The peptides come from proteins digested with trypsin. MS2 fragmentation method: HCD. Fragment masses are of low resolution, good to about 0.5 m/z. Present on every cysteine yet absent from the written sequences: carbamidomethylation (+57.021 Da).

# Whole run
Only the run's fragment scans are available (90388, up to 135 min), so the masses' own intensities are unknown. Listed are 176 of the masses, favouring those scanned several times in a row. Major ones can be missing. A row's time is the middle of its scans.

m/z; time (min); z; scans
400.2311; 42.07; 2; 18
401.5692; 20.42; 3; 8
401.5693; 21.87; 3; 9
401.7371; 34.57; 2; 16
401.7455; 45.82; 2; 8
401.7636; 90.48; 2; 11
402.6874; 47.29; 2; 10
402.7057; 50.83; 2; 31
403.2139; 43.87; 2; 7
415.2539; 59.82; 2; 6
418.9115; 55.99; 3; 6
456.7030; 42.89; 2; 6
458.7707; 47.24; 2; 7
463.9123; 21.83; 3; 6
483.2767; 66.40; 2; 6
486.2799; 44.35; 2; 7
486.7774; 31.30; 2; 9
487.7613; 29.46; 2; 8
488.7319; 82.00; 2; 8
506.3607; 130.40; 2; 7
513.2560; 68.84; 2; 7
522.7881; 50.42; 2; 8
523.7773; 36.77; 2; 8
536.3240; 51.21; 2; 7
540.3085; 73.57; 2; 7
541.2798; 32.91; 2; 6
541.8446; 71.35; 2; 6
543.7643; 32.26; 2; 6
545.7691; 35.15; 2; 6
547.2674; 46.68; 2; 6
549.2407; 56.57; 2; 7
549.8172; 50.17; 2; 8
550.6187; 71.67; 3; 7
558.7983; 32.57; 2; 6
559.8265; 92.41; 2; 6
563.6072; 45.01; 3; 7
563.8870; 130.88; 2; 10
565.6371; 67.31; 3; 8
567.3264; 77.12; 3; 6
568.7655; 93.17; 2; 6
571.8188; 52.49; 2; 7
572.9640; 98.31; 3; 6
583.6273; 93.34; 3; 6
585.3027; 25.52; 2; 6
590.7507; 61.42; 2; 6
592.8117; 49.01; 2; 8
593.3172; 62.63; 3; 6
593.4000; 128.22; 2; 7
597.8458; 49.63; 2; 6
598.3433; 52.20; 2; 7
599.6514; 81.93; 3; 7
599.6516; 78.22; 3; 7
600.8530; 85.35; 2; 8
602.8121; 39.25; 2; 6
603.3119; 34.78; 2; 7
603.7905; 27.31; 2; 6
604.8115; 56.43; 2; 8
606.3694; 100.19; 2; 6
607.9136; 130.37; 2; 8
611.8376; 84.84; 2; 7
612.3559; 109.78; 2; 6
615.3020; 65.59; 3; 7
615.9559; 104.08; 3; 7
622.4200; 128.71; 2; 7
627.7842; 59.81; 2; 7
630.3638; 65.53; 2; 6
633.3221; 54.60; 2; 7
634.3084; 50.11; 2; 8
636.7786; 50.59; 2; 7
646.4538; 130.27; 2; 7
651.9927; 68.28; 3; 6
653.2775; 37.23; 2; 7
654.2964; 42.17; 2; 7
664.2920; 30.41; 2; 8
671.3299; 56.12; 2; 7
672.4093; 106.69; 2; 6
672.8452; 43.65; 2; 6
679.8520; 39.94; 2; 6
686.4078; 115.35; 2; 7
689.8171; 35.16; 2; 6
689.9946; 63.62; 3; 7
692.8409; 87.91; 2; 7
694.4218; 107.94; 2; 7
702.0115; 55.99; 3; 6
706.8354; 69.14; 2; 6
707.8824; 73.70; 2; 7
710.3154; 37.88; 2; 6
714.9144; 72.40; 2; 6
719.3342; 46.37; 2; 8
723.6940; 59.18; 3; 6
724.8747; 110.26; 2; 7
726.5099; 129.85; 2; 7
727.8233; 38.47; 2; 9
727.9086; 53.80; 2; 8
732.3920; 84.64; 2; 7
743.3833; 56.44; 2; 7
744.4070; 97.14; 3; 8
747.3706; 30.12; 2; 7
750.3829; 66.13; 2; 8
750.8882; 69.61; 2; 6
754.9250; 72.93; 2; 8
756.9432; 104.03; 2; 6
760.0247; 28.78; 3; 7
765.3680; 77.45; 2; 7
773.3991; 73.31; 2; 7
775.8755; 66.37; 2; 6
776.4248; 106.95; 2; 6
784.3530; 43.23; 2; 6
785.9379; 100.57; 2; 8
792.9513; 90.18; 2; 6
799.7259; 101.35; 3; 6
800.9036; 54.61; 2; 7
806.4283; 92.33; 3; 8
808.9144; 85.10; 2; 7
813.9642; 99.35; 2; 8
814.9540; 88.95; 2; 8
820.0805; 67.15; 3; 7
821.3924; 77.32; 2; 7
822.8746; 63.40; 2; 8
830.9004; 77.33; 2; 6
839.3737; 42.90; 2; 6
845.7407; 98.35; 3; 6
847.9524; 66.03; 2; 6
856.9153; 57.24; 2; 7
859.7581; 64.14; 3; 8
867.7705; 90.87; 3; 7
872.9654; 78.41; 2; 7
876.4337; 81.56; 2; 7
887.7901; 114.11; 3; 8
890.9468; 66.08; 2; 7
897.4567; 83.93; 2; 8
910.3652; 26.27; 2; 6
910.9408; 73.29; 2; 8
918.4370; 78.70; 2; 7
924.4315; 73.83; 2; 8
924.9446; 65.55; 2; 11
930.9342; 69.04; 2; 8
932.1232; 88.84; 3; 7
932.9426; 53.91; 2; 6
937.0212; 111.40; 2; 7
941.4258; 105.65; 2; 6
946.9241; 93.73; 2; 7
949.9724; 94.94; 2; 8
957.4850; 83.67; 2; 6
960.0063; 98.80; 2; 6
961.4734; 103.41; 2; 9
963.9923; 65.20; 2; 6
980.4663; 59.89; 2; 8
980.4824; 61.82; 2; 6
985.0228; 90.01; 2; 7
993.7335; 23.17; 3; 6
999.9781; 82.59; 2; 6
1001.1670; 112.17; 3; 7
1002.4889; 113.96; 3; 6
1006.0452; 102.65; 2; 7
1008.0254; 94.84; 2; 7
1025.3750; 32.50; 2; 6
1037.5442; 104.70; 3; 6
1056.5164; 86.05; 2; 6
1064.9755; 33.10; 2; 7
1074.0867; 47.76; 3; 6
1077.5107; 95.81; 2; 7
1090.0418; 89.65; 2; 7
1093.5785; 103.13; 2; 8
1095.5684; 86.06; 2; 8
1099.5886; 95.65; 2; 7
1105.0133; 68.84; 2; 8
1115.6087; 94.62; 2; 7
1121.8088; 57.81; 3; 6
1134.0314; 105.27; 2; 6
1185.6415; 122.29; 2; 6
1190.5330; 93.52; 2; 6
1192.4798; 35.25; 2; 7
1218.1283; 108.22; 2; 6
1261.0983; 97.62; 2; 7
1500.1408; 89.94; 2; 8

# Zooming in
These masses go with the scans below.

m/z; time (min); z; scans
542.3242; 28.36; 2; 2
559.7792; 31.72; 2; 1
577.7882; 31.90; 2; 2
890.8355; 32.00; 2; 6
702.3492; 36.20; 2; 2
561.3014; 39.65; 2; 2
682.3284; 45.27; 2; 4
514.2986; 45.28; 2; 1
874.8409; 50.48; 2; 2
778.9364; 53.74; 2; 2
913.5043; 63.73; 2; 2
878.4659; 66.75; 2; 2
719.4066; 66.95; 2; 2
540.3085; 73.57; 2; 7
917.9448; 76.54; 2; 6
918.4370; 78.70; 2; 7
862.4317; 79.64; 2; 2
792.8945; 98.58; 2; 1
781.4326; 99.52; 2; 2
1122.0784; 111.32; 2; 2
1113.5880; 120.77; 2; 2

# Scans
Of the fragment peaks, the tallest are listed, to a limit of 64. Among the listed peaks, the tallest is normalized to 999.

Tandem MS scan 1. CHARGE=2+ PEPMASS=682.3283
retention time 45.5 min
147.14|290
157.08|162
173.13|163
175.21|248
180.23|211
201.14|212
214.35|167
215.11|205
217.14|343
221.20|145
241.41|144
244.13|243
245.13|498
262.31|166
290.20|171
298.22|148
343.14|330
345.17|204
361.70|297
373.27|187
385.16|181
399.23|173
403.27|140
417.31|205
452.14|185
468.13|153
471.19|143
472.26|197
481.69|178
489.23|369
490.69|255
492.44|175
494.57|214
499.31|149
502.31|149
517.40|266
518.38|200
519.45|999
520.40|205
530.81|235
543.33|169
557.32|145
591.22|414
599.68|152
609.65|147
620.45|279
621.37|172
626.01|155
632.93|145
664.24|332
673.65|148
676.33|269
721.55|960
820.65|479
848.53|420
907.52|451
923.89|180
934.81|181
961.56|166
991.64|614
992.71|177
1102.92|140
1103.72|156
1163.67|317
Explained peaks: [(147.14, "y1"), (519.45, "y5"), (620.45, "y6"), (721.55, "y7"), (820.65, "y8"), (934.81, "y9"), (468.13, "y9^2"), (991.64, "y10"), (245.13, "b2"), (373.27, "b3"), (502.31, "y5-NH3"), (217.14, "a2"), (345.17, "a3"), (673.65, "parent-H2O^2"), (520.40, "y5 isotope"), (992.71, "y10 isotope")]
Peptide call: DEQGNVTTPAGFK, 99%

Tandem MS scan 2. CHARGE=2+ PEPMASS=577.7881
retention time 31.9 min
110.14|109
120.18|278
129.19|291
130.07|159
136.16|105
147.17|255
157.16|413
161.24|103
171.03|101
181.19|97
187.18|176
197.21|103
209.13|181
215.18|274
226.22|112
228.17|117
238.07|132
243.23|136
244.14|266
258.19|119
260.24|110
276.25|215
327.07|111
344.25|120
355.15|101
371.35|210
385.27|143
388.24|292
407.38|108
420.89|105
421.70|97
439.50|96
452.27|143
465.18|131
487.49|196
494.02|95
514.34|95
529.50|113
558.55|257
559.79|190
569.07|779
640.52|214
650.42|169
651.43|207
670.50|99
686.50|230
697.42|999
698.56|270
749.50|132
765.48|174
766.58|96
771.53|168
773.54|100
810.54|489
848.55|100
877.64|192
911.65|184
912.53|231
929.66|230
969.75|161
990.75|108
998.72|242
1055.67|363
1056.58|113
Explained peaks: [(147.17, "y1"), (276.25, "y2"), (439.50, "y3"), (640.52, "y5"), (697.42, "y6"), (810.54, "y7"), (911.65, "y8"), (998.72, "y9"), (1055.67, "y10"), (157.16, "b2"), (244.14, "b3"), (226.22, "b3-H2O"), (129.19, "a2 or y1-H2O"), (569.07, "parent-H2O^2"), (136.16, "imm. Y"), (698.56, "y6 isotope"), (1056.58, "y10 isotope")]
Peptide call: VGSTLGSNYEK, 99%

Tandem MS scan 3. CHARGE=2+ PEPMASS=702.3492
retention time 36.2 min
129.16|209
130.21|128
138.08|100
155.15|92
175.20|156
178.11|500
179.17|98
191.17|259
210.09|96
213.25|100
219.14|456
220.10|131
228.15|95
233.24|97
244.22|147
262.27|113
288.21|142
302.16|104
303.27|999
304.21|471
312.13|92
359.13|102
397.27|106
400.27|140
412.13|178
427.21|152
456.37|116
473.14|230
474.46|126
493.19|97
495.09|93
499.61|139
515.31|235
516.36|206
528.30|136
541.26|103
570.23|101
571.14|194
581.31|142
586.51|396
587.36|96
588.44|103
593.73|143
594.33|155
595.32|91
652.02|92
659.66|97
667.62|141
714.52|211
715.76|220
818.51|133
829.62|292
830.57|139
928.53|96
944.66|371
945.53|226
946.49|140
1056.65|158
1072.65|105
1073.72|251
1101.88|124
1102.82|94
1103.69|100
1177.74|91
Explained peaks: [(175.20, "y1"), (303.27, "y2"), (515.31, "y4"), (586.51, "y5"), (714.52, "y6"), (829.62, "y7"), (944.66, "y8"), (1072.65, "y9"), (219.14, "b2"), (818.51, "b7"), (400.27, "y3-H2O"), (191.17, "a2"), (587.36, "y5 isotope"), (830.57, "y7 isotope"), (945.53, "y8 isotope")]
Peptide call: AFLQDDKAPDQR, 99%

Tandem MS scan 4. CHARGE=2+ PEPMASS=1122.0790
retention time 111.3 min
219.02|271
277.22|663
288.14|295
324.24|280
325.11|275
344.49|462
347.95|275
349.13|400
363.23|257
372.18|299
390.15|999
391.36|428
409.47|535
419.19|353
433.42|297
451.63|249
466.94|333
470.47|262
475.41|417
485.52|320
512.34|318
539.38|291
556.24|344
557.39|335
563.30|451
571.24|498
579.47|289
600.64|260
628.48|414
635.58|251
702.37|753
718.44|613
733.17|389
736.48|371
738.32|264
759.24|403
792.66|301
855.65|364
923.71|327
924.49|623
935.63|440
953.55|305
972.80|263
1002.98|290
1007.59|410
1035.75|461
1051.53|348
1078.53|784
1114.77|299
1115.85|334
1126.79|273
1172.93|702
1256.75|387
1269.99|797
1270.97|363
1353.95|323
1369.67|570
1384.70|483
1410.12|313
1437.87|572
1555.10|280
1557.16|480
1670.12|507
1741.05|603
Explained peaks: [(702.37, "y7"), (1172.93, "y11"), (1269.99, "y12"), (635.58, "y12^2"), (1384.70, "y13"), (1555.10, "y15"), (1670.12, "y16"), (1741.05, "y17"), (277.22, "b2"), (390.15, "b3"), (372.18, "b3-H2O"), (1270.97, "y12 isotope")]
Peptide call: EM[Oxidation]LIADGIDPN[Deamidated]ELLNSLAAVK, 80%

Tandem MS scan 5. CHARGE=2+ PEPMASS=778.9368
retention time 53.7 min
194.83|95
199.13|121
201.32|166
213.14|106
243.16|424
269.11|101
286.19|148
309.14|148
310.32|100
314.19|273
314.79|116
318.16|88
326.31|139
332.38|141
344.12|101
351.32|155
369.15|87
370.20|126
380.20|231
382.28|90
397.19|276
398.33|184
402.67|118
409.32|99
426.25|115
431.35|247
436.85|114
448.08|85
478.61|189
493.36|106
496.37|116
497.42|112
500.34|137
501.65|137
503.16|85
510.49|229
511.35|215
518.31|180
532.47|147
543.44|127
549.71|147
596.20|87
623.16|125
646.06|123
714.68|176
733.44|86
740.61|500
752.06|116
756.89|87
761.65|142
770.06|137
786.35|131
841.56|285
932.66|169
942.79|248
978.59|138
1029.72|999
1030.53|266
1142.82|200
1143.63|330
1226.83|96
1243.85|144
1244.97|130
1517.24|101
Explained peaks: [(332.38, "y3"), (431.35, "y4"), (740.61, "y7"), (841.56, "y8"), (942.79, "y9"), (1029.72, "y10"), (1142.82, "y11"), (1243.85, "y12"), (243.16, "b3"), (314.19, "b4"), (1226.83, "y12-NH3"), (397.19, "b5-H2O"), (286.19, "a4"), (500.34, "a6"), (770.06, "parent-H2O^2"), (1030.53, "y10 isotope"), (1244.97, "y12 isotope")]
Peptide call: AGNATISTTPIVVNAK, 99%

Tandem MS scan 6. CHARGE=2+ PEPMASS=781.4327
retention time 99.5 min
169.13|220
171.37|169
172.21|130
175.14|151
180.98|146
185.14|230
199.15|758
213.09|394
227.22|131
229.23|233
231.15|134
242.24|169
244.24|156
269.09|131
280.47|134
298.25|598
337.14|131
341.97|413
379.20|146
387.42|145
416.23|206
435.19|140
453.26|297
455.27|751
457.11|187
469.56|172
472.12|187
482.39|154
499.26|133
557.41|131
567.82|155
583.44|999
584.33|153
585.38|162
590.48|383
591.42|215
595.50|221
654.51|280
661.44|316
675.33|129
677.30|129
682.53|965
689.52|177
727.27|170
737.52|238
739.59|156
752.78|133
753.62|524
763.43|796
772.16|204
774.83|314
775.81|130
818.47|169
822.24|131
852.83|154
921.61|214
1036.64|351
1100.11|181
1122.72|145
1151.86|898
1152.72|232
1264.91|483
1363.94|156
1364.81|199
Explained peaks: [(175.14, "y1"), (590.48, "y6"), (661.44, "y7"), (774.83, "y8"), (921.61, "y9"), (1036.64, "y10"), (1151.86, "y11"), (1264.91, "y12"), (1363.94, "y13"), (682.53, "y13^2"), (199.15, "b2"), (298.25, "b3"), (280.47, "b3-H2O"), (171.37, "a2"), (775.81, "y8 isotope"), (1152.72, "y11 isotope")]
Peptide call: VVVIDDFLASGGTLR, 99%

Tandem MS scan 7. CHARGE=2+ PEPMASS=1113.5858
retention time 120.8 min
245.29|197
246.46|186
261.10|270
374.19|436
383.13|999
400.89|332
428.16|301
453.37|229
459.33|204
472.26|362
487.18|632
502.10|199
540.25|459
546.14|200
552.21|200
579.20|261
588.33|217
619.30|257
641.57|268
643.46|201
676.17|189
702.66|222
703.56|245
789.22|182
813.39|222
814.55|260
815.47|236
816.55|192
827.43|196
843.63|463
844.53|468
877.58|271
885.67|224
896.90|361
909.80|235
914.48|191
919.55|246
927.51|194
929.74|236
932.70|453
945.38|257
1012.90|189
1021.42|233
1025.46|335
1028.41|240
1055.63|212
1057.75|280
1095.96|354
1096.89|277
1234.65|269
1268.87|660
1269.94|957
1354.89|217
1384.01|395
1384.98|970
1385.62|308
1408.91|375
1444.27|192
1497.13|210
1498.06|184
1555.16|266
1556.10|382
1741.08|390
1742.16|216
Explained peaks: [(588.33, "y6"), (702.66, "y7"), (1057.75, "y10"), (1268.87, "y12"), (1384.01, "y13"), (1497.13, "y14"), (261.10, "b2"), (374.19, "b3"), (487.18, "b4"), (843.63, "b8"), (1055.63, "b10"), (540.25, "b5-H2O"), (459.33, "a4"), (1498.06, "y14 isotope")]
Peptide call: EMLIADGIDPNELLNSLAAVK, 99%

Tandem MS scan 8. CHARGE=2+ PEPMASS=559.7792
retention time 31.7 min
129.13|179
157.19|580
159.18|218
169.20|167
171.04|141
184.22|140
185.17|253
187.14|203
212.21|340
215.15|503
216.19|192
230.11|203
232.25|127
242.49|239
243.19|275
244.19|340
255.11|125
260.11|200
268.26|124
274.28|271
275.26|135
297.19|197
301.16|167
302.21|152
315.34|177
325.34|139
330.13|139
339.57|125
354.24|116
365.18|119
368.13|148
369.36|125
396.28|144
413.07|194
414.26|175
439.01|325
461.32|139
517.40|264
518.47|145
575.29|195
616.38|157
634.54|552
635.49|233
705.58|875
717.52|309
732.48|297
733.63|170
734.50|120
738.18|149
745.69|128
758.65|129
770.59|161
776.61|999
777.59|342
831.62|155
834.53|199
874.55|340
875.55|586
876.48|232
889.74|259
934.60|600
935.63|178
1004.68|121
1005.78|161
Explained peaks: [(244.19, "y2"), (315.34, "y3"), (517.40, "y5"), (616.38, "y6"), (717.52, "y7"), (934.60, "y9"), (185.17, "b2"), (875.55, "b9"), (129.13, "y1-H2O"), (157.19, "a2"), (876.48, "b9 isotope"), (935.63, "y9 isotope")]
Peptide call: ALGCTVSDAPK, 99%

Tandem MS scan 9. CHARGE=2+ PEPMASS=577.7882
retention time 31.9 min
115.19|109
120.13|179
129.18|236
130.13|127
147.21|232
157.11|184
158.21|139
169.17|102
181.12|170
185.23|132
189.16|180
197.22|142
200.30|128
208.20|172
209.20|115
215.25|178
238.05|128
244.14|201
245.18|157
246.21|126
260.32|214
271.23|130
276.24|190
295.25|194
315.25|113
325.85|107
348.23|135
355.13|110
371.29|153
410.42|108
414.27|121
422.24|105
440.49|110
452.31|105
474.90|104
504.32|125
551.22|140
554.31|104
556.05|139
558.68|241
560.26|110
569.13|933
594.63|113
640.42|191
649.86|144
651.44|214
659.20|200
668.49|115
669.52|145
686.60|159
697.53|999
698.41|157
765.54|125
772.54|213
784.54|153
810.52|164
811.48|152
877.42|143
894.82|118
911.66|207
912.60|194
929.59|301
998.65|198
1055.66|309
The same precursor as scan 2 and at about the same time. Recurring here: scan 2's y1, y2, y5, y6, y7, y8, y9 and y10.
Explained peaks: [(147.21, "y1"), (276.24, "y2"), (640.42, "y5"), (697.53, "y6"), (810.52, "y7"), (911.66, "y8"), (998.65, "y9"), (1055.66, "y10"), (157.11, "b2"), (244.14, "b3"), (129.18, "a2 or y1-H2O"), (569.13, "parent-H2O^2")]
Peptide call: VGSTLGSNYEK, 99%

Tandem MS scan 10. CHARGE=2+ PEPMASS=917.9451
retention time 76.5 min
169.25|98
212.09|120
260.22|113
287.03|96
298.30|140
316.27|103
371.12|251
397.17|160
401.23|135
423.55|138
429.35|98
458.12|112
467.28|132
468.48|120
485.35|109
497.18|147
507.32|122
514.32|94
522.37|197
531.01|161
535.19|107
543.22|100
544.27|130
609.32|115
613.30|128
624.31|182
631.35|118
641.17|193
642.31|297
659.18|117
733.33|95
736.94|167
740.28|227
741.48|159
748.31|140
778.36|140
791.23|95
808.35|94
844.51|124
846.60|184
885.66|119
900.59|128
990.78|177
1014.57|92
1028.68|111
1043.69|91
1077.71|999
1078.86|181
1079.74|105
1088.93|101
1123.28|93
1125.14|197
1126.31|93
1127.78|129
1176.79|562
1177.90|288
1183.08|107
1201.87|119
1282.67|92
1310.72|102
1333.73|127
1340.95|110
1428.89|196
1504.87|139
Explained peaks: [(260.22, "y2"), (990.78, "y9"), (1077.71, "y10"), (1176.79, "y11"), (1504.87, "y15"), (485.35, "b5-H2O"), (543.22, "b6-NH3"), (642.31, "b7-NH3"), (631.35, "a7"), (1078.86, "y10 isotope"), (1177.90, "y11 isotope")]
Peptide call: DTNGDGVVSPQEAAAYIK, 90%

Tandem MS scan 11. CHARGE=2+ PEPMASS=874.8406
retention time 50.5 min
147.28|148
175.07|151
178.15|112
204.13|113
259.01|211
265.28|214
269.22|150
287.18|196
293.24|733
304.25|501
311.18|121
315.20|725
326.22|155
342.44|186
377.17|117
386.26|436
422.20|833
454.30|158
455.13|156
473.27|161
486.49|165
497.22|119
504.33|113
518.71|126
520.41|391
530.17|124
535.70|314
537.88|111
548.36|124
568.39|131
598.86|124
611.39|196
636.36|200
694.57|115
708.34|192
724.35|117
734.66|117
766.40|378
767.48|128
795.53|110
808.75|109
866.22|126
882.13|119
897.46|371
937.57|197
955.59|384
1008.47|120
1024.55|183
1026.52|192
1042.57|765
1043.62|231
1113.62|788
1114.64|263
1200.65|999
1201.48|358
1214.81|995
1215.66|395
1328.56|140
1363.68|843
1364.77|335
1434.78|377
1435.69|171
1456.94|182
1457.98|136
Explained peaks: [(304.25, "y2"), (520.41, "y4"), (766.40, "y6"), (897.46, "y7"), (1026.52, "y8"), (1113.62, "y9"), (1200.65, "y10"), (1363.68, "y11"), (1434.78, "y12"), (315.20, "b3"), (386.26, "b4"), (636.36, "b6"), (1008.47, "y8-H2O"), (548.36, "y9-H2O^2"), (287.18, "a3 or y2-NH3"), (866.22, "parent-H2O^2"), (767.48, "y6 isotope"), (1201.48, "y10 isotope"), (1364.77, "y11 isotope"), (1435.69, "y12 isotope")]
Peptide call: ADQAYSSEMMDTDER, 99%

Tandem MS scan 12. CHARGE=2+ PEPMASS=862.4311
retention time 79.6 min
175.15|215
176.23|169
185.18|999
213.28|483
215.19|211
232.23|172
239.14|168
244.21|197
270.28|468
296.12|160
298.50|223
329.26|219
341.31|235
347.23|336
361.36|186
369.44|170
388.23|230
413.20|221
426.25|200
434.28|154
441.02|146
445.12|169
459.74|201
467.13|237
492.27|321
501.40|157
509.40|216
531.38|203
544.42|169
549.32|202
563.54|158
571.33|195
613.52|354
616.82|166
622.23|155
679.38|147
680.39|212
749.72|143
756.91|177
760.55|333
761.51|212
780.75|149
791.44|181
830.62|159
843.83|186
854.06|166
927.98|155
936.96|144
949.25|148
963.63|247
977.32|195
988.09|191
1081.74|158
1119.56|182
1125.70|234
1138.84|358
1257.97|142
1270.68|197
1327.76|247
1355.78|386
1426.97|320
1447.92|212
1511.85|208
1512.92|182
Explained peaks: [(613.52, "y6"), (760.55, "y7"), (1125.70, "y10"), (563.54, "y10^2"), (1355.78, "y12"), (1511.85, "y14"), (213.28, "b2"), (270.28, "b3"), (369.44, "b4"), (185.18, "a2"), (341.31, "a4"), (571.33, "a6"), (761.51, "y7 isotope"), (1512.92, "y14 isotope")]
Peptide call: LVGVDDYSDFPAQVAK, 90%

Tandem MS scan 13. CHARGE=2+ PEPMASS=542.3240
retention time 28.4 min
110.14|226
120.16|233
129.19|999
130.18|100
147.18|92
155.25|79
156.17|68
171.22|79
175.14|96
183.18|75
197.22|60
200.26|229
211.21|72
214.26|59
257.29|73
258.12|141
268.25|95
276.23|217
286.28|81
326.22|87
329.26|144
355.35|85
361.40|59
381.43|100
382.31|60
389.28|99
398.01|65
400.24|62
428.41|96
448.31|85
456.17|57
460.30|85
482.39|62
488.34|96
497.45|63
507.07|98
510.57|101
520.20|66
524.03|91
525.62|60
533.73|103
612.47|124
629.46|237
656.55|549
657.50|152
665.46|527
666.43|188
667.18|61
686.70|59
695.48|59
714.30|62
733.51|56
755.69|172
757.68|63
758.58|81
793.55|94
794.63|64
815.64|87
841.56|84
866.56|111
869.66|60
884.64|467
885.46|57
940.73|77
Explained peaks: [(147.18, "y1"), (276.23, "y2"), (389.28, "y3"), (460.30, "y4"), (656.55, "y6"), (755.69, "y7"), (884.64, "y8"), (507.07, "y9^2"), (200.26, "b2"), (329.26, "b3"), (428.41, "b4"), (695.48, "b7"), (129.19, "y1-H2O"), (866.56, "y8-H2O"), (183.18, "b2-NH3"), (497.45, "a5"), (533.73, "parent-H2O^2"), (657.50, "y6 isotope"), (885.46, "y8 isotope")]
Peptide call: AKEVPVAIEK, 99%

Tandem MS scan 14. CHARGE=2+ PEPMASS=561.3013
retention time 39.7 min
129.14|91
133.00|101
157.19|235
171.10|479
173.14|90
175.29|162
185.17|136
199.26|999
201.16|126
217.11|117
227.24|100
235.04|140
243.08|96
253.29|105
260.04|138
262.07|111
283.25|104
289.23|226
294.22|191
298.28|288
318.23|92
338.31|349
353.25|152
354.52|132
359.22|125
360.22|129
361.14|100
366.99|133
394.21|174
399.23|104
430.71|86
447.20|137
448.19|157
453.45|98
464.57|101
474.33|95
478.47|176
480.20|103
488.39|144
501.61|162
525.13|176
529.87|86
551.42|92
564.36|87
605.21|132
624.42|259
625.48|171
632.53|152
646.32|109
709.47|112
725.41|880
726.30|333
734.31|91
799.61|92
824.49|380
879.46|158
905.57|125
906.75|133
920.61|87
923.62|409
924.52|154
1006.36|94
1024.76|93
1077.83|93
Explained peaks: [(175.29, "y1"), (338.31, "y2"), (624.42, "y5"), (725.41, "y6"), (824.49, "y7"), (923.62, "y8"), (199.26, "b2"), (298.28, "b3"), (157.19, "y1-H2O"), (905.57, "y8-H2O"), (171.10, "a2"), (453.45, "y3 or y8-H2O^2"), (726.30, "y6 isotope"), (924.52, "y8 isotope")]
Peptide call: VVVVTGNDYR, 99%

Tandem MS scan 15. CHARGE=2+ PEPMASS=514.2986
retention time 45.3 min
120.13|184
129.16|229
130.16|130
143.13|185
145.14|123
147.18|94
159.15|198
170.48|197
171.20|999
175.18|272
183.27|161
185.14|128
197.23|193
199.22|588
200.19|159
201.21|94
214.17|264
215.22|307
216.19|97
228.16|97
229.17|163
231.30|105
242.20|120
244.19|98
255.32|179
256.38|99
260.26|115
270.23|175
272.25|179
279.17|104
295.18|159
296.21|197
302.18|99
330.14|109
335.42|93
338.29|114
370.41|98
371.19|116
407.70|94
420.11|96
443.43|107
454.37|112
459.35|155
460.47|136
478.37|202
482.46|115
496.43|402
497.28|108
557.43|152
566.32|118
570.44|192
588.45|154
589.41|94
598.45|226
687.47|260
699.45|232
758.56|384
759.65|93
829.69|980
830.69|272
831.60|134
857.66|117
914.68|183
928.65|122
Explained peaks: [(175.18, "y1"), (598.45, "y6"), (699.45, "y7"), (857.66, "y9"), (914.68, "y10"), (171.20, "b2"), (228.16, "b3"), (566.32, "b7-H2O"), (143.13, "a2")]
Peptide call: LGGTTGPLGVR, 99%

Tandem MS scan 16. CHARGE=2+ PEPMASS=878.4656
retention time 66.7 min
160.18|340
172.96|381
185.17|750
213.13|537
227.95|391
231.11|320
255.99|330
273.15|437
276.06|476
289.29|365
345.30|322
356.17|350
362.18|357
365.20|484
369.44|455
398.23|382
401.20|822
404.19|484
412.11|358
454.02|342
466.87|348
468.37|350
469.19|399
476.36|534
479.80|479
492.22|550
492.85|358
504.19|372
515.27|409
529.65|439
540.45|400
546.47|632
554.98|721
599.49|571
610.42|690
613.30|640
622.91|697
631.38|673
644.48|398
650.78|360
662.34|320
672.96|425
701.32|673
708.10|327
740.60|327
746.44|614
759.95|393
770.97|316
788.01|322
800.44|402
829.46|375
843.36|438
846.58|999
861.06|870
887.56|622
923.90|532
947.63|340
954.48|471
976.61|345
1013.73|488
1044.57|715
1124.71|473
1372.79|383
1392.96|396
Explained peaks: [(401.20, "y3"), (644.48, "y6"), (846.58, "y8"), (1044.57, "y10"), (398.23, "b5"), (599.49, "b7")]
Peptide call: ILGGGSNLVVSDSGVPER, 90%

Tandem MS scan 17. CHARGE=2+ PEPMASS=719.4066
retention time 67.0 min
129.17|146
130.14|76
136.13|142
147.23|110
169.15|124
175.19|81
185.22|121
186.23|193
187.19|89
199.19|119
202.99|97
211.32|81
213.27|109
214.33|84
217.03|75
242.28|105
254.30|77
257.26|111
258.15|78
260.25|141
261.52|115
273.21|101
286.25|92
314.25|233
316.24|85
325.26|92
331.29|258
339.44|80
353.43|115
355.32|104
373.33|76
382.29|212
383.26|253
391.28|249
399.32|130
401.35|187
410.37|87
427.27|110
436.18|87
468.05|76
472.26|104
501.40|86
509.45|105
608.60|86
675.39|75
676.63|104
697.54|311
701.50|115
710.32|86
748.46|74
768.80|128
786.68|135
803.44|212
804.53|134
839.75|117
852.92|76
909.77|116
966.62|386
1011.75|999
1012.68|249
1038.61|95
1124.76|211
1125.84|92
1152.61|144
Explained peaks: [(147.23, "y1"), (260.25, "y2"), (331.29, "y3"), (501.40, "y5"), (697.54, "y7"), (839.75, "y9"), (1011.75, "y11"), (1124.76, "y12"), (129.17, "b2"), (186.23, "b3"), (314.25, "b4"), (427.27, "b5"), (242.28, "y2-H2O"), (410.37, "b5-NH3"), (286.25, "a4"), (399.32, "a5"), (966.62, "a12"), (1012.68, "y11 isotope"), (1125.84, "y12 isotope")]
Peptide call: GAGQIGDAAPVGIALK, 99%

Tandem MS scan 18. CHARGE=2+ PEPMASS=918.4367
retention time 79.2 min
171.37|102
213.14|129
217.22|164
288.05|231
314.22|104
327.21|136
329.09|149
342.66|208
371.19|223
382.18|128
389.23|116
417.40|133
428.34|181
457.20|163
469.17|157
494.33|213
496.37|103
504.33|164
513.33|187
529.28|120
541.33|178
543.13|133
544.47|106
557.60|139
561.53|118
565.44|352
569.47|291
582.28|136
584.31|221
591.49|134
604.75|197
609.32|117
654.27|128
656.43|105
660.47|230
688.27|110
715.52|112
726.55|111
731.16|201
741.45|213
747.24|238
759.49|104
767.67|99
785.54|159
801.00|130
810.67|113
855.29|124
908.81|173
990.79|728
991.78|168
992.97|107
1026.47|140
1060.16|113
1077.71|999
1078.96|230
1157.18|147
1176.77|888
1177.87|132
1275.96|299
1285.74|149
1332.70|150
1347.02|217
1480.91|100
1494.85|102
Compared with scan 10, the neutral mass is about 0.98 Da heavier. Shared peaks include scan 10's y9, y10 and y11.
Explained peaks: [(494.33, "y4"), (565.44, "y5"), (990.79, "y9"), (1077.71, "y10"), (1176.77, "y11"), (1275.96, "y12"), (810.67, "y16^2"), (217.22, "b2"), (389.23, "b4"), (504.33, "b5"), (660.47, "b7"), (759.49, "b8"), (314.22, "b3-H2O"), (371.19, "b4-H2O"), (741.45, "b8-H2O"), (991.78, "y9 isotope"), (1177.87, "y11 isotope")]
Peptide call: DTN[Deamidated]GDGVVSPQEAAAYIK, 98%

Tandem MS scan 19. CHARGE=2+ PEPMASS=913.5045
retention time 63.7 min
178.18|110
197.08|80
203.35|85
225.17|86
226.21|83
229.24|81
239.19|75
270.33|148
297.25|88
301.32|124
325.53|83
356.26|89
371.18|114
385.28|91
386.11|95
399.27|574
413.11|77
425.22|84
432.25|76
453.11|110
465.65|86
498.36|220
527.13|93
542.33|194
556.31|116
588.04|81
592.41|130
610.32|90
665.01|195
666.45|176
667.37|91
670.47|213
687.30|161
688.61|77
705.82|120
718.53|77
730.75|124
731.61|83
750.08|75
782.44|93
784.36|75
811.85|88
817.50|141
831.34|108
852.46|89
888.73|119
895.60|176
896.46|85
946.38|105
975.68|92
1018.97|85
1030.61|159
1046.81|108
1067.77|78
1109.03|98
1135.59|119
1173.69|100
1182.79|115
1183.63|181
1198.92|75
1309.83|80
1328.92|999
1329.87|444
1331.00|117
Explained peaks: [(730.75, "y7"), (888.73, "y9"), (975.68, "y10"), (1046.81, "y11"), (1328.92, "y14"), (665.01, "y14^2"), (270.33, "b3"), (399.27, "b4"), (498.36, "b5"), (666.45, "b7"), (229.24, "y2-NH3"), (667.37, "b7 isotope"), (1329.87, "y14 isotope")]
Peptide call: AVVEVPANASGTVQSVAVK, 99%

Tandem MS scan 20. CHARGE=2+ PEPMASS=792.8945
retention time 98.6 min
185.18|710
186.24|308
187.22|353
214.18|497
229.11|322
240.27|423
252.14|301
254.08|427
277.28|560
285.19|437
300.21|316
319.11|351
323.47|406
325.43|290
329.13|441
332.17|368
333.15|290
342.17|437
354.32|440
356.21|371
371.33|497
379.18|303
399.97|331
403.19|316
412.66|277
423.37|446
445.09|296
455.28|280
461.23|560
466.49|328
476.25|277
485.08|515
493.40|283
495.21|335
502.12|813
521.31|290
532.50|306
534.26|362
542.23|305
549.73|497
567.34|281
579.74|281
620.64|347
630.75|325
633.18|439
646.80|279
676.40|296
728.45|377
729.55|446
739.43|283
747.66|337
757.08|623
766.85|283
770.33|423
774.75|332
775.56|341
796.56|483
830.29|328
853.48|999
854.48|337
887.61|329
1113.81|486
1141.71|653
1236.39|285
Explained peaks: [(319.11, "y3"), (466.49, "y4"), (579.74, "y5"), (739.43, "y6"), (796.56, "y7"), (853.48, "y8"), (1113.81, "y10"), (185.18, "b2"), (371.33, "b4"), (214.18, "y2-H2O"), (455.28, "b5-NH3"), (854.48, "y8 isotope")]
Peptide call: ALEGTFLGGCLFSGR, 90%

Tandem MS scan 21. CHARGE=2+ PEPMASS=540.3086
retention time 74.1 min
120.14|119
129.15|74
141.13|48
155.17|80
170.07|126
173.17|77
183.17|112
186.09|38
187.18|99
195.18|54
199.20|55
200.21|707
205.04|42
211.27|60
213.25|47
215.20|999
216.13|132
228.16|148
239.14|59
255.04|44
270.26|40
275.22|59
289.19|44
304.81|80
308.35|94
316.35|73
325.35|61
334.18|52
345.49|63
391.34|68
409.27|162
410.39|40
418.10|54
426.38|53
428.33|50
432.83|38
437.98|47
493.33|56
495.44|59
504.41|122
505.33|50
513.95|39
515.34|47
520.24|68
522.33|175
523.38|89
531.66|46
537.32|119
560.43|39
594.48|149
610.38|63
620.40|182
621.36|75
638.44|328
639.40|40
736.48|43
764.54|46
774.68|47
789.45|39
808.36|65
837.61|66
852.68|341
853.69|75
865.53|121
Explained peaks: no assignments
Peptide call: none found

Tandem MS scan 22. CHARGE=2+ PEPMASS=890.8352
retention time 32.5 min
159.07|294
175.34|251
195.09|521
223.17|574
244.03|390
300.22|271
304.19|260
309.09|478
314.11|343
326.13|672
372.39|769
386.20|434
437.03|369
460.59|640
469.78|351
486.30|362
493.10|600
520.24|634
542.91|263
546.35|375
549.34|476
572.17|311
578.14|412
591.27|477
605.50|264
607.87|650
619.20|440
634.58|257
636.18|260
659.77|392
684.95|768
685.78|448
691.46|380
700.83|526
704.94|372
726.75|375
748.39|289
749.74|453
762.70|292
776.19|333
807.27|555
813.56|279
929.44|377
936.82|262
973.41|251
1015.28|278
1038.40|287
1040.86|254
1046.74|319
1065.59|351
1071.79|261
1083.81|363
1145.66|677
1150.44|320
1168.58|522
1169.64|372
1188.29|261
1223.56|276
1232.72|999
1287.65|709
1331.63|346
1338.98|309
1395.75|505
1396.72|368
Compared with scan 11, this peptide measures about 31.99 Da heavier. Shared peaks include scan 11's b4, b6, y2 and y4. Moved by the same mass: scan 11's y7 to 929.44, y9 to 1145.66, y10 to 1232.72, y11 to 1395.75.
Explained peaks: [(175.34, "y1"), (304.19, "y2"), (520.24, "y4"), (929.44, "y7"), (1145.66, "y9"), (1232.72, "y10"), (1395.75, "y11"), (386.20, "b4"), (549.34, "b5"), (636.18, "b6"), (159.07, "a2"), (1396.72, "y11 isotope")]
Peptide call: ADQAYSSEM[Oxidation]M[Oxidation]DTDER, 99%

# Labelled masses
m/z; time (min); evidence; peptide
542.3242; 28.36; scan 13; AKEVPVAIEK
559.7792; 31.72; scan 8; ALGCTVSDAPK
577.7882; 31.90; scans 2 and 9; VGSTLGSNYEK
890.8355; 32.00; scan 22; ADQAYSSEM[Oxidation]M[Oxidation]DTDER
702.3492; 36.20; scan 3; AFLQDDKAPDQR
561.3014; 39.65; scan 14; VVVVTGNDYR
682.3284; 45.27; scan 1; DEQGNVTTPAGFK
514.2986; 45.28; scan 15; LGGTTGPLGVR
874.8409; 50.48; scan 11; ADQAYSSEMMDTDER
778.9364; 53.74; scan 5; AGNATISTTPIVVNAK
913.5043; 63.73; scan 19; AVVEVPANASGTVQSVAVK
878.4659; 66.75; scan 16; ILGGGSNLVVSDSGVPER
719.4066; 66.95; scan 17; GAGQIGDAAPVGIALK
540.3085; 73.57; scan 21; unknown
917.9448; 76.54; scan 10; DTNGDGVVSPQEAAAYIK
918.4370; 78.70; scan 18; DTN[Deamidated]GDGVVSPQEAAAYIK
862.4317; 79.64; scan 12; LVGVDDYSDFPAQVAK
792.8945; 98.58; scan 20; ALEGTFLGGCLFSGR
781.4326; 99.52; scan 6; VVVIDDFLASGGTLR
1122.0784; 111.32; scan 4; EM[Oxidation]LIADGIDPN[Deamidated]ELLNSLAAVK (uncertain)
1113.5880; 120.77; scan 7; EMLIADGIDPNELLNSLAAVK